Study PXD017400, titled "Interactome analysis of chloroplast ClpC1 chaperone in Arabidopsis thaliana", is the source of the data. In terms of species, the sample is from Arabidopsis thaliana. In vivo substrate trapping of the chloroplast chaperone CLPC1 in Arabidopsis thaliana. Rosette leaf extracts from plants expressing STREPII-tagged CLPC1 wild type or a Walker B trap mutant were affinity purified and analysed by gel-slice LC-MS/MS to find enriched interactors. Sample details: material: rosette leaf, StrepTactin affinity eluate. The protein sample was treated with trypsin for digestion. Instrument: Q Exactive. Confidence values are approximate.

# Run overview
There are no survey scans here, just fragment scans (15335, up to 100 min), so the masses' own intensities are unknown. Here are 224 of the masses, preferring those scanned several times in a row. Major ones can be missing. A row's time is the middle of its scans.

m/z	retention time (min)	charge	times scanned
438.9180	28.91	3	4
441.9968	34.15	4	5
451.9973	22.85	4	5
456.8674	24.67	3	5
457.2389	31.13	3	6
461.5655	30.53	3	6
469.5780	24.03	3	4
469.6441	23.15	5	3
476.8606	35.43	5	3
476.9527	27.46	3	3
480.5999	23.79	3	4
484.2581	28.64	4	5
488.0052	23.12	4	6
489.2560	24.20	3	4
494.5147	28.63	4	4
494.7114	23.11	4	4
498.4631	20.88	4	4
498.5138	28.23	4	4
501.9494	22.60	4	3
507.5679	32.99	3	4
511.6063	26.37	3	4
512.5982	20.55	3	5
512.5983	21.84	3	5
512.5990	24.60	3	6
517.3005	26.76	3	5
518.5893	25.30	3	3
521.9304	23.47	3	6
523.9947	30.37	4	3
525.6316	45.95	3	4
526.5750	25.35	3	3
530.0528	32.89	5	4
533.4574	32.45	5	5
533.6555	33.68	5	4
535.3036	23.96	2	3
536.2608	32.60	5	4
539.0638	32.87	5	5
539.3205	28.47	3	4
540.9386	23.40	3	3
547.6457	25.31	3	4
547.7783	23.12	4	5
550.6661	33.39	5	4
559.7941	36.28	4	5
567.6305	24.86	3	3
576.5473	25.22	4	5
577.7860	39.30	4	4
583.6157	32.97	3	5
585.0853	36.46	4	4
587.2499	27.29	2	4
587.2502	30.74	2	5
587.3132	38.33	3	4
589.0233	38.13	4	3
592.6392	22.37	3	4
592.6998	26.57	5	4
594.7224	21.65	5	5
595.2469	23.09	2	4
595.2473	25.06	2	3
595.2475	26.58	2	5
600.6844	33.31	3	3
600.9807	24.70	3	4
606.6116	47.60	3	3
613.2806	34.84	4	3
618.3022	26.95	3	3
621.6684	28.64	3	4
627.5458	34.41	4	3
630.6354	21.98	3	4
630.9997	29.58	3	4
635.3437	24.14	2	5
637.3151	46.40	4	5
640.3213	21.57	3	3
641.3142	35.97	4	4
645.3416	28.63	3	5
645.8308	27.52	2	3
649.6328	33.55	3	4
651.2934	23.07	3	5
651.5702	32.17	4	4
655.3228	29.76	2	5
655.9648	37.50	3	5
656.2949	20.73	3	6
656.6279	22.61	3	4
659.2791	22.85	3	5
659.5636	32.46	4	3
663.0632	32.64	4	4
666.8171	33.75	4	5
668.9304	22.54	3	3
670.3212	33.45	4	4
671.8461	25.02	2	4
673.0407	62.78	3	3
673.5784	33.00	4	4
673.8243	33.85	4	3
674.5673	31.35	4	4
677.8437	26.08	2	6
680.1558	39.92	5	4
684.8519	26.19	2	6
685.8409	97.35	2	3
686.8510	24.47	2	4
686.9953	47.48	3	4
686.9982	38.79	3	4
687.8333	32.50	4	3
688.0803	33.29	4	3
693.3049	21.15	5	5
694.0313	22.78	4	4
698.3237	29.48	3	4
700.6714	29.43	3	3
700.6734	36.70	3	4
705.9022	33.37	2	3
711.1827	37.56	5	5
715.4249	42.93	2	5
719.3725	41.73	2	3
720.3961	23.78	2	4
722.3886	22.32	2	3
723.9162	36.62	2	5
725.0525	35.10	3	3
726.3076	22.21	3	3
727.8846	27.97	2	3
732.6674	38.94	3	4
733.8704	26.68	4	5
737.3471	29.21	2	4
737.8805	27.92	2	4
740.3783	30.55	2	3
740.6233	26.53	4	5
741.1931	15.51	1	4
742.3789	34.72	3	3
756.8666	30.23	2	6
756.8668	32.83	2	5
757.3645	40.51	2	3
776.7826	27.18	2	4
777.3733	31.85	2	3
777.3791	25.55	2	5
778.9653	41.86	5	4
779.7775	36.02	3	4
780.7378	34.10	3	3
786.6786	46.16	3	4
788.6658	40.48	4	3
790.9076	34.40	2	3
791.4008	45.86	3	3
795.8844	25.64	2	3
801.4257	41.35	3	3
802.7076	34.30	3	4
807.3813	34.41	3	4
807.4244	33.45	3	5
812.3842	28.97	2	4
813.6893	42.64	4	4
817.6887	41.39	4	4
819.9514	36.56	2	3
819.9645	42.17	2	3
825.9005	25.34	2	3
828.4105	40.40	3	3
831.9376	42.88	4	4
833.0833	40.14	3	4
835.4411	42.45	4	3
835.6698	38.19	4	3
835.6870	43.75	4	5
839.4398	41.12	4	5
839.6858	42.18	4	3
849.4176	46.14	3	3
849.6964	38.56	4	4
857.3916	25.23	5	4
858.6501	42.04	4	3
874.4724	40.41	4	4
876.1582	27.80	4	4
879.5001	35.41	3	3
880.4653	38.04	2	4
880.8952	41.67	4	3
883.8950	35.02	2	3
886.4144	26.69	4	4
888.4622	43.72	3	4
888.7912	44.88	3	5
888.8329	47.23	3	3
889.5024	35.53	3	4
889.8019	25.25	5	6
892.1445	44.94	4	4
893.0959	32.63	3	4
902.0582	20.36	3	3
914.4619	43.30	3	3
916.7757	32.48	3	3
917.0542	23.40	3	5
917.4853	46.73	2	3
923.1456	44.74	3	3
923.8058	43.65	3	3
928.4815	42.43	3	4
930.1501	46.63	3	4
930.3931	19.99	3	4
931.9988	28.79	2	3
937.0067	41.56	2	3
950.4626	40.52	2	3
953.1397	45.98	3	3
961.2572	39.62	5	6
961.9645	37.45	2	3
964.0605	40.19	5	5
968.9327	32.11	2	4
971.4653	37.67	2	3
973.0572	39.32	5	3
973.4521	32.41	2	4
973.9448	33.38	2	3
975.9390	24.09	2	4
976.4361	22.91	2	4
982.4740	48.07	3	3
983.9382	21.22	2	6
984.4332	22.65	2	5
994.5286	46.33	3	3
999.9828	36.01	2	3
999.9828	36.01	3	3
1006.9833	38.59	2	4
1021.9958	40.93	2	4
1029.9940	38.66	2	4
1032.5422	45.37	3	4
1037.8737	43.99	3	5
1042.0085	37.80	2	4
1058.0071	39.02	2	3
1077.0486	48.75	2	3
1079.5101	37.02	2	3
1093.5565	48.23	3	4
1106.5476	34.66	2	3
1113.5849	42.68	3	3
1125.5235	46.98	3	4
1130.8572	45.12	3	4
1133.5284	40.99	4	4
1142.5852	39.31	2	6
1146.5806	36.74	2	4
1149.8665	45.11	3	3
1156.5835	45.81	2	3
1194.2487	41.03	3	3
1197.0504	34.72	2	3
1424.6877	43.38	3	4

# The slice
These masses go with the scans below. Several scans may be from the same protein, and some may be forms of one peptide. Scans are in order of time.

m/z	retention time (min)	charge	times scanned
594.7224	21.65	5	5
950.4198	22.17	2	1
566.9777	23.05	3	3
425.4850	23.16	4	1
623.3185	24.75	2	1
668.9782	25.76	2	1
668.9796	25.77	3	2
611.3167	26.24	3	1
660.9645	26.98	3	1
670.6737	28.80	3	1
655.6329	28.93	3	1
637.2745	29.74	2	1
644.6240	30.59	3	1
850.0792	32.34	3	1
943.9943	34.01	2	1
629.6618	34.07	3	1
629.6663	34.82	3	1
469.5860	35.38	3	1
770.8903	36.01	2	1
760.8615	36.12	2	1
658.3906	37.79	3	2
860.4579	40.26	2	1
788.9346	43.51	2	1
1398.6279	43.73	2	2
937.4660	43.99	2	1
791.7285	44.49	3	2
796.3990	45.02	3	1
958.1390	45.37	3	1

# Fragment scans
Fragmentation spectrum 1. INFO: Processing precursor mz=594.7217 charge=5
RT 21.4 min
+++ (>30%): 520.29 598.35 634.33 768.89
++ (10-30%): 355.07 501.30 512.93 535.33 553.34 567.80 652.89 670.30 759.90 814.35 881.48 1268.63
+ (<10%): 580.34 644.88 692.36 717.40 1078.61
Matches:
1. EVKPVPTKPVTQEPTAPKEDEAPPKEK, probability 60%
From: Protein TIC 62, chloroplastic (TIC62, Q8H0U5), if the peptide is right
Fragment ions: y4 501.30, y14^3+ 512.93, b5-H2O 535.33, b5 553.34, y5-H2O 580.34, y5 598.35, y11^2+ 634.33, b12^2+ 652.89, internal PKEDEA 670.30, b13^2+ 717.40, y14-H2O^2+ 759.90, y14^2+ 768.89

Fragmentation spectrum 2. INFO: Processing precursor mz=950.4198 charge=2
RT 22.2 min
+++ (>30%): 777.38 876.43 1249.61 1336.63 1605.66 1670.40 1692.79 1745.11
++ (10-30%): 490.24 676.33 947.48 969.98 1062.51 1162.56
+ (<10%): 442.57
Matches:
1. GDNNYSSTNAVTGESVER, probability 90%
From: 2-isopropylmalate synthase 2, chloroplastic (IPMS2, Q9C550)
Fragment ions: y6 676.33, y7 777.38, y8 876.43, y9 947.48, y11 1162.56, y12 1249.61, y13 1336.63

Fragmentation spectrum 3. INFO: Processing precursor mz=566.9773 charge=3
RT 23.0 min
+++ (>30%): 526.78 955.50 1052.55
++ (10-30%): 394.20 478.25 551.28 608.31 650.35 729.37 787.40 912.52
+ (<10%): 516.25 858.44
Matches:
1. KLIEYPPAHVSTSTR, probability 99%
From: Multicopper oxidase LPR2 (LPR2, Q949X9)
Fragment ions: y7^2+ 394.20, y9^2+ 478.25, y10^2+ 526.78, y5 551.28, y11^2+ 608.31, y6 650.35, y13^2+ 729.37, y7 787.40, y8 858.44, b8 912.52, y9 955.50, y10 1052.55

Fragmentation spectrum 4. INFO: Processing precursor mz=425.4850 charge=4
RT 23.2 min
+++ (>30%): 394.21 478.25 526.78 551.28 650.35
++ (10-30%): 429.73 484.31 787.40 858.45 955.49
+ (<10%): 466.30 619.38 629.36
Same neutral mass as scan 3, at another charge and at about the same time. Shared peaks include that scan's y5, y6, y7, y7^2+, y8, y9, y9^2+ and y10^2+.
Matches:
1. KLIEYPPAHVSTSTR, probability 99%
From: Multicopper oxidase LPR2 (LPR2, Q949X9)
Fragment ions: y7^2+ 394.21, y8^2+ 429.73, b4-H2O 466.30, y9^2+ 478.25, b4 484.31, y10^2+ 526.78, y5 551.28, b5-H2O 629.36, y6 650.35, y7 787.40, y8 858.45, y9 955.49

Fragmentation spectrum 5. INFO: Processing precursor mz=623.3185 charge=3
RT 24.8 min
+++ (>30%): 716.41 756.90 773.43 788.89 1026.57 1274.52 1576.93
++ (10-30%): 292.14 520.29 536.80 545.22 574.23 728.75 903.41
Matches:
1. YKDDQKGM[Oxidation]IGPVMITR, probability 90%
From: Myrosinase 1 (TGG1, P37702)
Fragment ions: y4 520.29, y10-H2O^2+ 536.80, y6 716.41, y14-CH4SO^2+ 756.90, y7 773.43, y14^2+ 788.89

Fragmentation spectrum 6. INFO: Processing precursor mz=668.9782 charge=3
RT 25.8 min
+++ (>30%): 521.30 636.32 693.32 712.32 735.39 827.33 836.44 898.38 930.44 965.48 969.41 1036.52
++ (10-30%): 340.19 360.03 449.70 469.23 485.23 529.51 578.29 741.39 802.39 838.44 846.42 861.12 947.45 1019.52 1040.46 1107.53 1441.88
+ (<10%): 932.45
Matches:
1. PEIEQDDAAAETVDSSTVK, probability 99%
From: Conserved oligomeric Golgi complex subunit 4 (COG4, Q8L838)
Fragment ions: b3 340.19, b4 469.23, y5 521.30, y6 636.32, b6 712.32, y7 735.39, b7 827.33, y8 836.44, b8 898.38, y9-H2O 947.45, y9 965.48, b9 969.41, y10 1036.52, b10 1040.46

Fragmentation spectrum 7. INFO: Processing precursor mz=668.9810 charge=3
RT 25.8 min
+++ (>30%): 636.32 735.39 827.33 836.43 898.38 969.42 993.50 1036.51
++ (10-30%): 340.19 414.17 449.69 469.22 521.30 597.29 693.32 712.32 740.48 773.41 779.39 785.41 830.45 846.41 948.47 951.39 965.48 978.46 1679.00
The same precursor as scan 6 and at about the same time. Shared peaks include scan 6's b8, b9, y5, y6, y7, y8, y9 and y10.
Matches:
1. PEIEQDDAAAETVDSSTVK, probability 99%
From: Conserved oligomeric Golgi complex subunit 4 (COG4, Q8L838)
Fragment ions: b3 340.19, y5 521.30, b5 597.29, y6 636.32, b6 712.32, y7 735.39, b7 827.33, y8 836.43, b8 898.38, y9-NH3 948.47, b9-H2O 951.39, y9 965.48, b9 969.42, y10 1036.51

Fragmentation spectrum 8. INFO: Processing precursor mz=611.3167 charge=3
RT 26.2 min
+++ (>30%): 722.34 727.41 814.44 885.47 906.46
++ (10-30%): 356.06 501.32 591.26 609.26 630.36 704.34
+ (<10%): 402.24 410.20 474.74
Matches:
1. EHVENLPQASPEVGGLR, probability 99%
From: Glutamyl-tRNA reductase 1, chloroplastic (HEMA1, P42804)
Fragment ions: y4 402.24, b7^2+ 410.20, y5 501.32, b5-H2O 591.26, b5 609.26, y6 630.36, b6-H2O 704.34, b6 722.34, y7 727.41, y8 814.44, y9 885.47

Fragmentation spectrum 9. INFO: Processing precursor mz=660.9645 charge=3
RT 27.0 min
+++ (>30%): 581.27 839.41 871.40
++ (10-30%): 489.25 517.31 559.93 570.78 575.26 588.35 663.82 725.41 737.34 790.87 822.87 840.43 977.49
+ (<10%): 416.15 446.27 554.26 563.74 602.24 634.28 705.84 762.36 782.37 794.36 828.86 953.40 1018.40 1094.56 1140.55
Matches:
1. [Gln->pyro-Glu]-QQPGNM[Oxidation]WYHDHAAGLTR, probability 99%
From: Multicopper oxidase LPR2 (LPR2, Q949X9)
Fragment ions: internal YHD 416.15, y4 446.27, y9^2+ 489.25, y5 517.31, y10^2+ 570.78, y15^3+ 581.27, y6 588.35, internal WYHD 602.24, y11^2+ 663.82, y7 725.41, y12^2+ 737.34, y13-CH4SO^2+ 762.36, y14-CH4SO^2+ 790.87, y13^2+ 794.36, y14^2+ 822.87, y8 840.43, y15^2+ 871.40, y9 977.49, y10 1140.55

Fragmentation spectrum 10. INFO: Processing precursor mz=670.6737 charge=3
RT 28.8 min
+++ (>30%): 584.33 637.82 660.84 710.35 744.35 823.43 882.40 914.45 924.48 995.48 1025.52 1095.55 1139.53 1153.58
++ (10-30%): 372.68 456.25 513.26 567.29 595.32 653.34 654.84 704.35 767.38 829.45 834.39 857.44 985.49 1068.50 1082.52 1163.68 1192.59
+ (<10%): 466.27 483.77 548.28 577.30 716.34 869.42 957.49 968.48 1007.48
Matches:
1. TLHMGIIQMAGGFPYM[Oxidation]VK, probability 60%
From: Two-component response regulator ARR22-like protein (At3g04270, F4J3M3), if the peptide is right
Fragment ions: b9^2+ 513.26, b11^2+ 577.30, b6 653.34, y7 857.44, y8 914.45, y9 985.49, b9 1025.52, b11 1153.58, b12-H2O 1192.59

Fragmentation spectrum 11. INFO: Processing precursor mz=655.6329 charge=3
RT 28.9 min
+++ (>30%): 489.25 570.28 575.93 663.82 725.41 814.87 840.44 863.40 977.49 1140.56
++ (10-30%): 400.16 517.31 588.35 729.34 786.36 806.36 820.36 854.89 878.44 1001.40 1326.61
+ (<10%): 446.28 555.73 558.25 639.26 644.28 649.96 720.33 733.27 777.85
Relative to scan 9, the neutral mass is about 15.99 Da lighter. Recurring here: that scan's y5, y6, y7, y8, y9, y9^2+, y10 and y11^2+. Shifted by that mass, divided by the ion's charge: that scan's y12^2+ to 729.34, y13^2+ to 786.36, y14^2+ to 814.87, y15^2+ to 863.40, y15^3+ to 575.93.
Matches:
1. [Gln->pyro-Glu]-QQPGNMWYHDHAAGLTR, probability 99%
From: Multicopper oxidase LPR2 (LPR2, Q949X9)
Fragment ions: y4 446.28, y9^2+ 489.25, y5 517.31, y15^3+ 575.93, y6 588.35, b6 639.26, precursor-NH3^3+ 649.96, y11^2+ 663.82, y12-H2O^2+ 720.33, y7 725.41, y12^2+ 729.34, y13-NH3^2+ 777.85, y13^2+ 786.36, y14-NH3^2+ 806.36, y14^2+ 814.87, y8 840.44, y15-NH3^2+ 854.89, y15^2+ 863.40, y9 977.49, y10 1140.56, y11 1326.61

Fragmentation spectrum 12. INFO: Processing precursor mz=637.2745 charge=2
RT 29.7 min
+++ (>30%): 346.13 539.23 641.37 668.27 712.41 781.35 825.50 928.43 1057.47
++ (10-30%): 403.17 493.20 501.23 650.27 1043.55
Matches:
1. SEEFIEC[Carbamidomethyl]MTK, probability 99%
From: Multicopper oxidase LPR2 (LPR2, Q949X9)
Fragment ions: b3 346.13, y4 539.23, y5-H2O 650.27, y5 668.27, y6 781.35, y7 928.43, y8 1057.47

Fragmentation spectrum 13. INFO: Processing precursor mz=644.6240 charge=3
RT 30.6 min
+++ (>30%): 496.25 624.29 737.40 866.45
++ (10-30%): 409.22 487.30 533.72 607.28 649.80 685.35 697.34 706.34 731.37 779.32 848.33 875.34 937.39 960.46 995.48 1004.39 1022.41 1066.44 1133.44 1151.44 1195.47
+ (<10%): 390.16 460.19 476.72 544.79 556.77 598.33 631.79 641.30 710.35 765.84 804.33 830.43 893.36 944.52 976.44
Matches:
1. VAETPQESAEEIQSYAR and an aluminium ion in place of three protons (+23.958 Da), position not fixed by the fragments, probability 40%
From: ABC transporter E family member 2 (ABCE2, Q8LPJ4), if the peptide is right
Fragment ions: y3 409.22, y4 496.25, y5-NH3 607.28, y6 737.40, b7 779.32, b8-H2O 848.33, y7 866.45, b9 937.39, y8 995.48, b10 1066.44, b11 1195.47

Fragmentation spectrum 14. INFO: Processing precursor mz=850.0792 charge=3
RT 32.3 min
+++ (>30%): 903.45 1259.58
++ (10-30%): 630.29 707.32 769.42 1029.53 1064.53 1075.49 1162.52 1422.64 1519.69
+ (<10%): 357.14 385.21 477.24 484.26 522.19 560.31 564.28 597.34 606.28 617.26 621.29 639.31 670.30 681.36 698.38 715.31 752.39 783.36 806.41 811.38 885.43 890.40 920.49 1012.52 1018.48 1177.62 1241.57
Matches:
1. TAILANNAPYPYPSGDPVTEENSK, probability 99%
From: Multicopper oxidase LPR2 (LPR2, Q949X9)
Fragment ions: y4 477.24, y5 606.28, internal PYPSGD 617.26, y12-H2O^2+ 621.29, y12^2+ 630.29, internal PVTEEN 670.30, b7-NH3 681.36, b7 698.38, y6 707.32, b8-NH3 752.39, b8 769.42, y8-H2O 885.43, y16^2+ 890.40, y8 903.45, b10-NH3 1012.52, y9 1018.48, b10 1029.53, y10 1075.49, y11 1162.52, y12-H2O 1241.57, y12 1259.58, y13 1422.64, y14 1519.69

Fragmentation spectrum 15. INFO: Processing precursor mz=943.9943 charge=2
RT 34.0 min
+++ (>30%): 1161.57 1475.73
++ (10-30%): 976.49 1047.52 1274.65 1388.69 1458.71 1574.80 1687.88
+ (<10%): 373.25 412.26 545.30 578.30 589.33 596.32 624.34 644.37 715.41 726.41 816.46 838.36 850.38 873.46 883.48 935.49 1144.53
Matches:
1. AQLVSNINAC[Carbamidomethyl]TAVGDVVR, probability 99%
From: T-complex protein 1 subunit eta (CCT7, Q9SF16)
Fragment ions: y3 373.25, b4 412.26, y5 545.30, y6 644.37, y7 715.41, b7 726.41, y8 816.46, y9 976.49, y10 1047.52, y11-NH3 1144.53, y11 1161.57, y12 1274.65, y13 1388.69, y14-NH3 1458.71, y14 1475.73, y15 1574.80, y16 1687.88

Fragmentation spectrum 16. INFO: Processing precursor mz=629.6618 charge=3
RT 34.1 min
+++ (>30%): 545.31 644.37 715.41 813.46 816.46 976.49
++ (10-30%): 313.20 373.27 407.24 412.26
The same neutral mass as scan 15, in a different charge state and at about the same time. Recurring here: scan 15's b4, y5, y6, y7, y8 and y9.
Matches:
1. AQLVSNINAC[Carbamidomethyl]TAVGDVVR, probability 90%
From: T-complex protein 1 subunit eta (CCT7, Q9SF16)
Fragment ions: b4 412.26, y5 545.31, y6 644.37, y7 715.41, y8 816.46, y9 976.49

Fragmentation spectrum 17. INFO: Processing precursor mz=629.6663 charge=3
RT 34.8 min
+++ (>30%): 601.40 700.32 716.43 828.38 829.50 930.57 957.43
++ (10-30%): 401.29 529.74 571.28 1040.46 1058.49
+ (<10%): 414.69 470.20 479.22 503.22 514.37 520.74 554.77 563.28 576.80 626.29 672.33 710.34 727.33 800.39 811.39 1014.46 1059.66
Matches:
1. TTRPDEQETLDSLLIR, probability 99%
From: Protein HIGH CHLOROPHYLL FLUORESCENCE PHENOTYPE 173, chloroplastic (HCF173, Q8W4D6)
Fragment ions: y3 401.29, b7^2+ 414.69, b8^2+ 479.22, y4 514.37, b9-H2O^2+ 520.74, b9^2+ 529.74, b5 571.28, y5 601.40, a6 672.33, b6 700.32, y6 716.43, b14^2+ 800.39, b7 828.38, y7 829.50, y8 930.57, b8 957.43, b9-H2O 1040.46, b9 1058.49

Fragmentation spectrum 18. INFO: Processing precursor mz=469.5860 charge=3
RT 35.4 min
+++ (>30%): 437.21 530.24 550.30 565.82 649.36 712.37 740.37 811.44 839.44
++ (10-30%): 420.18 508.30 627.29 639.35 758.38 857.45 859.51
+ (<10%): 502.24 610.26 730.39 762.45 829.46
Matches:
1. EFDRPLVIFDR, probability 99%
From: Multicopper oxidase LPR2 (LPR2, Q949X9)
Fragment ions: y3-NH3 420.18, y3 437.21, y8^2+ 508.30, b4-H2O 530.24, y4 550.30, y9^2+ 565.82, b5-H2O 627.29, y10^2+ 639.35, y5 649.36, a6 730.39, b6-H2O 740.37, b6 758.38, y6 762.45, a7 829.46, b7-H2O 839.44, b7 857.45, y7 859.51

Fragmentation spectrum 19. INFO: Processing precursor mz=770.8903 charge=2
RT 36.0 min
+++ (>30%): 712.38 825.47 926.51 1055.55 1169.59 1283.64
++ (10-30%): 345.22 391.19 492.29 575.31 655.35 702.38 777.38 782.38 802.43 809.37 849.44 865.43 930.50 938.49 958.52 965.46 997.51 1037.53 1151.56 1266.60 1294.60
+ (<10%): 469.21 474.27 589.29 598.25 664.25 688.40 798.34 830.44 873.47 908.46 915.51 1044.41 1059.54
Matches:
1. GTVNNETLGYFIGR, probability 99%
From: Glycine--tRNA ligase, mitochondrial 1 (At1g29880, O23627)
Fragment ions: b5-NH3 469.21, y4 492.29, b6-NH3 598.25, y5 655.35, y6 712.38, y7 825.47, y8 926.51, y9-H2O 1037.53, y9 1055.55, y10 1169.59, y11-NH3 1266.60, y11 1283.64

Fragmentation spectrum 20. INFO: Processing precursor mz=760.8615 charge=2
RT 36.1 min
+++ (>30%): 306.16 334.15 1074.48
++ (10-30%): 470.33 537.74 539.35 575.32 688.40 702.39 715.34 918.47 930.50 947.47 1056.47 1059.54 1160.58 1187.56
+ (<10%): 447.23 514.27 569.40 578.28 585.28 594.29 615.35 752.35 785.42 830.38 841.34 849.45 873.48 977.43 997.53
Matches:
1. WFLPFDHSQESK, probability 99%
From: Myrosinase 1 (TGG1, P37702)
Fragment ions: a2 306.16, b3 447.23, y9^2+ 537.74, y5 578.28, y10-H2O^2+ 585.28, y10^2+ 594.29, y6 715.34, precursor-NH3^2+ 752.35, y7 830.38, y8 977.43, y9-H2O 1056.47, y9 1074.48, y10 1187.56

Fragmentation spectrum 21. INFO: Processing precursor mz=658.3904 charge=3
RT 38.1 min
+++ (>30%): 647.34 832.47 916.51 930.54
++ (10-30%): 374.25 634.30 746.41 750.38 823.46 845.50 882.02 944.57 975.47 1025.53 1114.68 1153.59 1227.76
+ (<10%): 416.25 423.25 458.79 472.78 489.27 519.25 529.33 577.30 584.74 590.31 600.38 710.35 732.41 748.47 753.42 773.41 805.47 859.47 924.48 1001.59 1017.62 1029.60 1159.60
Matches:
1. LPVPRPGQVLGLVGTN[Deamidated]GIGK, probability 90%
From: ABC transporter E family member 2 (ABCE2, Q8LPJ4)
Fragment ions: b8^2+ 423.25, b9^2+ 472.78, y5 489.27, b10^2+ 529.33, y6 590.31, y7 647.34, y8 746.41, y17^2+ 832.47, b8 845.50, y18^2+ 882.02, y10 916.51, y19^2+ 930.54, b9 944.57, y11 1029.60, b11 1114.68, b12 1227.76

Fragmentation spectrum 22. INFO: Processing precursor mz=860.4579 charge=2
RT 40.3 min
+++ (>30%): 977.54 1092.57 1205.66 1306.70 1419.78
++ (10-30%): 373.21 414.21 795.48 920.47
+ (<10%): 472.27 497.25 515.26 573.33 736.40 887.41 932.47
Matches:
1. NWITIN[Deamidated]QLYTVPTR, probability 99%
From: Myrosinase 1 (TGG1, P37702)
Fragment ions: b3 414.21, b4-H2O 497.25, b4 515.26, y5 573.33, y6 736.40, y8 977.54, y9 1092.57, y10 1205.66, y11 1306.70, y12 1419.78

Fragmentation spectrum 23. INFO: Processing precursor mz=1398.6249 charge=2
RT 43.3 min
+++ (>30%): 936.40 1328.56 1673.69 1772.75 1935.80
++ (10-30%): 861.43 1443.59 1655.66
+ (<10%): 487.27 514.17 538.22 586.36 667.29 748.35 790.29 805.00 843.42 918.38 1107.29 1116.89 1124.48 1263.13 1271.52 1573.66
Matches:
1. TTYGDPLIYVTEN[Deamidated]GFSTPGDEDFEK, probability 90%
From: Myrosinase 1 (TGG1, P37702)
Fragment ions: b5 538.22, internal PLIYV 586.36, y5 667.29, b7 748.35, b8-H2O 843.42, b8 861.43, y8-H2O 918.38, y8 936.40, y10 1124.48, y11 1271.52, y12 1328.56, y13 1443.59, y15-H2O 1655.66, y15 1673.69, y16 1772.75, y17 1935.80

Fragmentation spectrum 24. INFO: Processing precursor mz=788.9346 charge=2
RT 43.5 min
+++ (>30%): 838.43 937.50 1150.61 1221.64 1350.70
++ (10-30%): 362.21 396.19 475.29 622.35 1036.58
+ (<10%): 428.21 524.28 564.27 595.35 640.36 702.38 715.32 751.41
Matches:
1. ILEANVVSEFLSQK, probability 99%
From: a variant or close relative of Indole-3-acetic acid-amido synthetase GH3.15 (GH3.15, Q8GZ29)
Fragment ions: internal LEAN 428.21, y4 475.29, b5-NH3 524.28, y5 622.35, b6 640.36, y6 751.41, y7 838.43, y8 937.50, y9 1036.58, y10 1150.61, y11 1221.64, y12 1350.70

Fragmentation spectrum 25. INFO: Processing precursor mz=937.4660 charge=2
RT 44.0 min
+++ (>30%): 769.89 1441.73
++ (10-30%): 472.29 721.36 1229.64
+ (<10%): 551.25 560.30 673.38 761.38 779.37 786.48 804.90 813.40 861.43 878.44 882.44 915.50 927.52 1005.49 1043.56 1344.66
Matches:
1. FTSPPDWQEILTHFR, probability 99%
From: ABC transporter E family member 2 (ABCE2, Q8LPJ4)
Fragment ions: y4 560.30, y5 673.38, y11^2+ 721.36, y12-NH3^2+ 761.38, y12^2+ 769.89, y13-NH3^2+ 804.90, y13^2+ 813.40, y7 915.50, y8 1043.56, y9 1229.64, y10 1344.66, y11 1441.73

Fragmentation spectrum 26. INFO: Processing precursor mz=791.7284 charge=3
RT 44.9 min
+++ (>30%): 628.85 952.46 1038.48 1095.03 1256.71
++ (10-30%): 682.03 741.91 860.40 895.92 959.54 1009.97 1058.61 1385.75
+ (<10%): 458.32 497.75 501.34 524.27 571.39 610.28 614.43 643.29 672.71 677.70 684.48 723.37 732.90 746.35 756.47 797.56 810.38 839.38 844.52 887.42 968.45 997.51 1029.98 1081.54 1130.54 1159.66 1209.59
Matches:
1. LAIGDLATQYFADRDIFC[Carbamidomethyl]AGR, probability 99%
From: T-complex protein 1 subunit eta (CCT7, Q9SF16)
Fragment ions: y8^2+ 497.75, y5 610.28, y6 723.37, y14^2+ 860.40, y15^2+ 895.92, y16^2+ 952.46, y17^2+ 1009.97, y18^2+ 1038.48, y19^2+ 1095.03, y20^2+ 1130.54
Likely co-fragmented peptide: VPEPTVDETIQILK/2 at m/z 791.44, with y4 501.34, b5 524.27, y5 614.43, y7 844.52, y8 959.54, y9 1058.61, b10 1081.54, y10 1159.66, b11 1209.59, y11 1256.71, y12 1385.75

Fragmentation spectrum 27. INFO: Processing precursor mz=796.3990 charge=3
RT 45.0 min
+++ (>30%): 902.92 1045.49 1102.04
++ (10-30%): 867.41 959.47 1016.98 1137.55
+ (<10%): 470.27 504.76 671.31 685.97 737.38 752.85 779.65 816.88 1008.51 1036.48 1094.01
Matches:
1. LAIGDLATQYFADRDIFC[Carbamidomethyl]AGR[Methyl], probability 40%
2. LAIGDLATQYFADR[Methyl]DIFC[Carbamidomethyl]AGR, probability 35%
3. LAIGDLATQYFADRD[Methyl]IFC[Carbamidomethyl]AGR, probability 10%
From: T-complex protein 1 subunit eta (CCT7, Q9SF16)
Fragment ions under the best match: y8^2+ 504.76, y6 737.38, y12^2+ 752.85, y13^2+ 816.88, y14^2+ 867.41, y15^2+ 902.92, y16^2+ 959.47, y8 1008.51, y17^2+ 1016.98, y18-H2O^2+ 1036.48, y18^2+ 1045.49, y19^2+ 1102.04, y20^2+ 1137.55

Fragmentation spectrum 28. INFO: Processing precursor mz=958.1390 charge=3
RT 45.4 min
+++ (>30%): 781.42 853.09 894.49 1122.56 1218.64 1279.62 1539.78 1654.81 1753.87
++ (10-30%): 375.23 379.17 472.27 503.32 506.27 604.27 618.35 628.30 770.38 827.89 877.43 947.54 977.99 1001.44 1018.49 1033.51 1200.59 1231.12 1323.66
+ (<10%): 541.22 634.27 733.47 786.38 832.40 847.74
Matches:
1. LSDPSQYQSIVDAEW[Dioxidation]NIIYDKLDK, probability 35%
From: T-complex protein 1 subunit eta (CCT7, Q9SF16), if the peptide is right
Fragment ions: y3 375.23, y4 503.32, internal PSQYQ 604.27, y5 618.35, b6 628.30, y12^2+ 770.38, y6 781.42, y13^2+ 827.89, y21^3+ 853.09, y14^2+ 877.43, y7 894.49, b11-H2O 1200.59, y12 1539.78, y13 1654.81, y14 1753.87

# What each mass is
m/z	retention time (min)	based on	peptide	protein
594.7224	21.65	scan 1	EVKPVPTKPVTQEPTAPKEDEAPPKEK (uncertain)	TIC62, if the peptide is right
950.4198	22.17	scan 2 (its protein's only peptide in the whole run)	GDNNYSSTNAVTGESVER	IPMS2 (rests on one peptide)
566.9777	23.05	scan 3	KLIEYPPAHVSTSTR	LPR2
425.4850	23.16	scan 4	KLIEYPPAHVSTSTR	LPR2
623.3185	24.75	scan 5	YKDDQKGM[Oxidation]IGPVMITR	TGG1
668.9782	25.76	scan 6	PEIEQDDAAAETVDSSTVK	COG4
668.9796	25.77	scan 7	PEIEQDDAAAETVDSSTVK	COG4
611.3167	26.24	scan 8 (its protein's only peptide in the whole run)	EHVENLPQASPEVGGLR	HEMA1 (rests on one peptide)
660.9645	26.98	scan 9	[Gln->pyro-Glu]-QQPGNM[Oxidation]WYHDHAAGLTR	LPR2
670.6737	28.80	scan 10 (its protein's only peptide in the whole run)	TLHMGIIQMAGGFPYM[Oxidation]VK (uncertain)	Two-component response regulator ARR22-like protein (F4J3M3), if the peptide is right (rests on one peptide)
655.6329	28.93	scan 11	[Gln->pyro-Glu]-QQPGNMWYHDHAAGLTR	LPR2
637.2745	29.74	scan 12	SEEFIEC[Carbamidomethyl]MTK	LPR2
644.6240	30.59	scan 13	VAETPQESAEEIQSYAR with an aluminium ion in place of three protons (+23.958 Da) (unlocalised) (only a guess)	ABCE2, if the peptide is right
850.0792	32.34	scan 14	TAILANNAPYPYPSGDPVTEENSK	LPR2
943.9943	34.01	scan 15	AQLVSNINAC[Carbamidomethyl]TAVGDVVR	CCT7
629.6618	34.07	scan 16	AQLVSNINAC[Carbamidomethyl]TAVGDVVR	CCT7
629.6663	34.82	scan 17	TTRPDEQETLDSLLIR	HCF173
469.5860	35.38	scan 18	EFDRPLVIFDR	LPR2
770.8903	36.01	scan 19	GTVNNETLGYFIGR	At1g29880
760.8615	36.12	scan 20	WFLPFDHSQESK	TGG1
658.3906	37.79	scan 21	LPVPRPGQVLGLVGTN[Deamidated]GIGK	ABCE2
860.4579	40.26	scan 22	NWITIN[Deamidated]QLYTVPTR	TGG1
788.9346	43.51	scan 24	ILEANVVSEFLSQK	a variant or close relative of GH3.15
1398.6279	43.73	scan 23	TTYGDPLIYVTEN[Deamidated]GFSTPGDEDFEK	TGG1
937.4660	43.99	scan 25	FTSPPDWQEILTHFR	ABCE2
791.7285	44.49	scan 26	LAIGDLATQYFADRDIFC[Carbamidomethyl]AGR	CCT7
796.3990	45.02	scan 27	LAIGDLATQYFADRDIFC[Carbamidomethyl]AGR[Methyl] (site uncertain)	CCT7
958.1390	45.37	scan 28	LSDPSQYQSIVDAEW[Dioxidation]NIIYDKLDK (only a guess)	CCT7, if the peptide is right

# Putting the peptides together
- Scans 3, 4, 9, 11, 12, 14 and 18: 5 peptides of Multicopper oxidase LPR2 (LPR2, Q949X9). These scans cover residues 190-206, 235-245, 357-380, 400-414 and 486-495 of its 581 residues.
- Scans 5, 20, 22 and 23: 4 peptides of Myrosinase 1 (TGG1, P37702). These scans cover residues 199-212, 263-290 and 409-433 of its 541 residues.
- Scans 15, 16, 26 and 27: 2 peptides of T-complex protein 1 subunit eta (CCT7, Q9SF16). These scans cover residues 23-40 and 296-316 of its 557 residues. Scan 28 may belong here too.
- Scans 21 and 25: 2 peptides of ABC transporter E family member 2 (ABCE2, Q8LPJ4). These scans cover residues 97-116 and 134-148 of its 605 residues. Scan 13 may belong here too.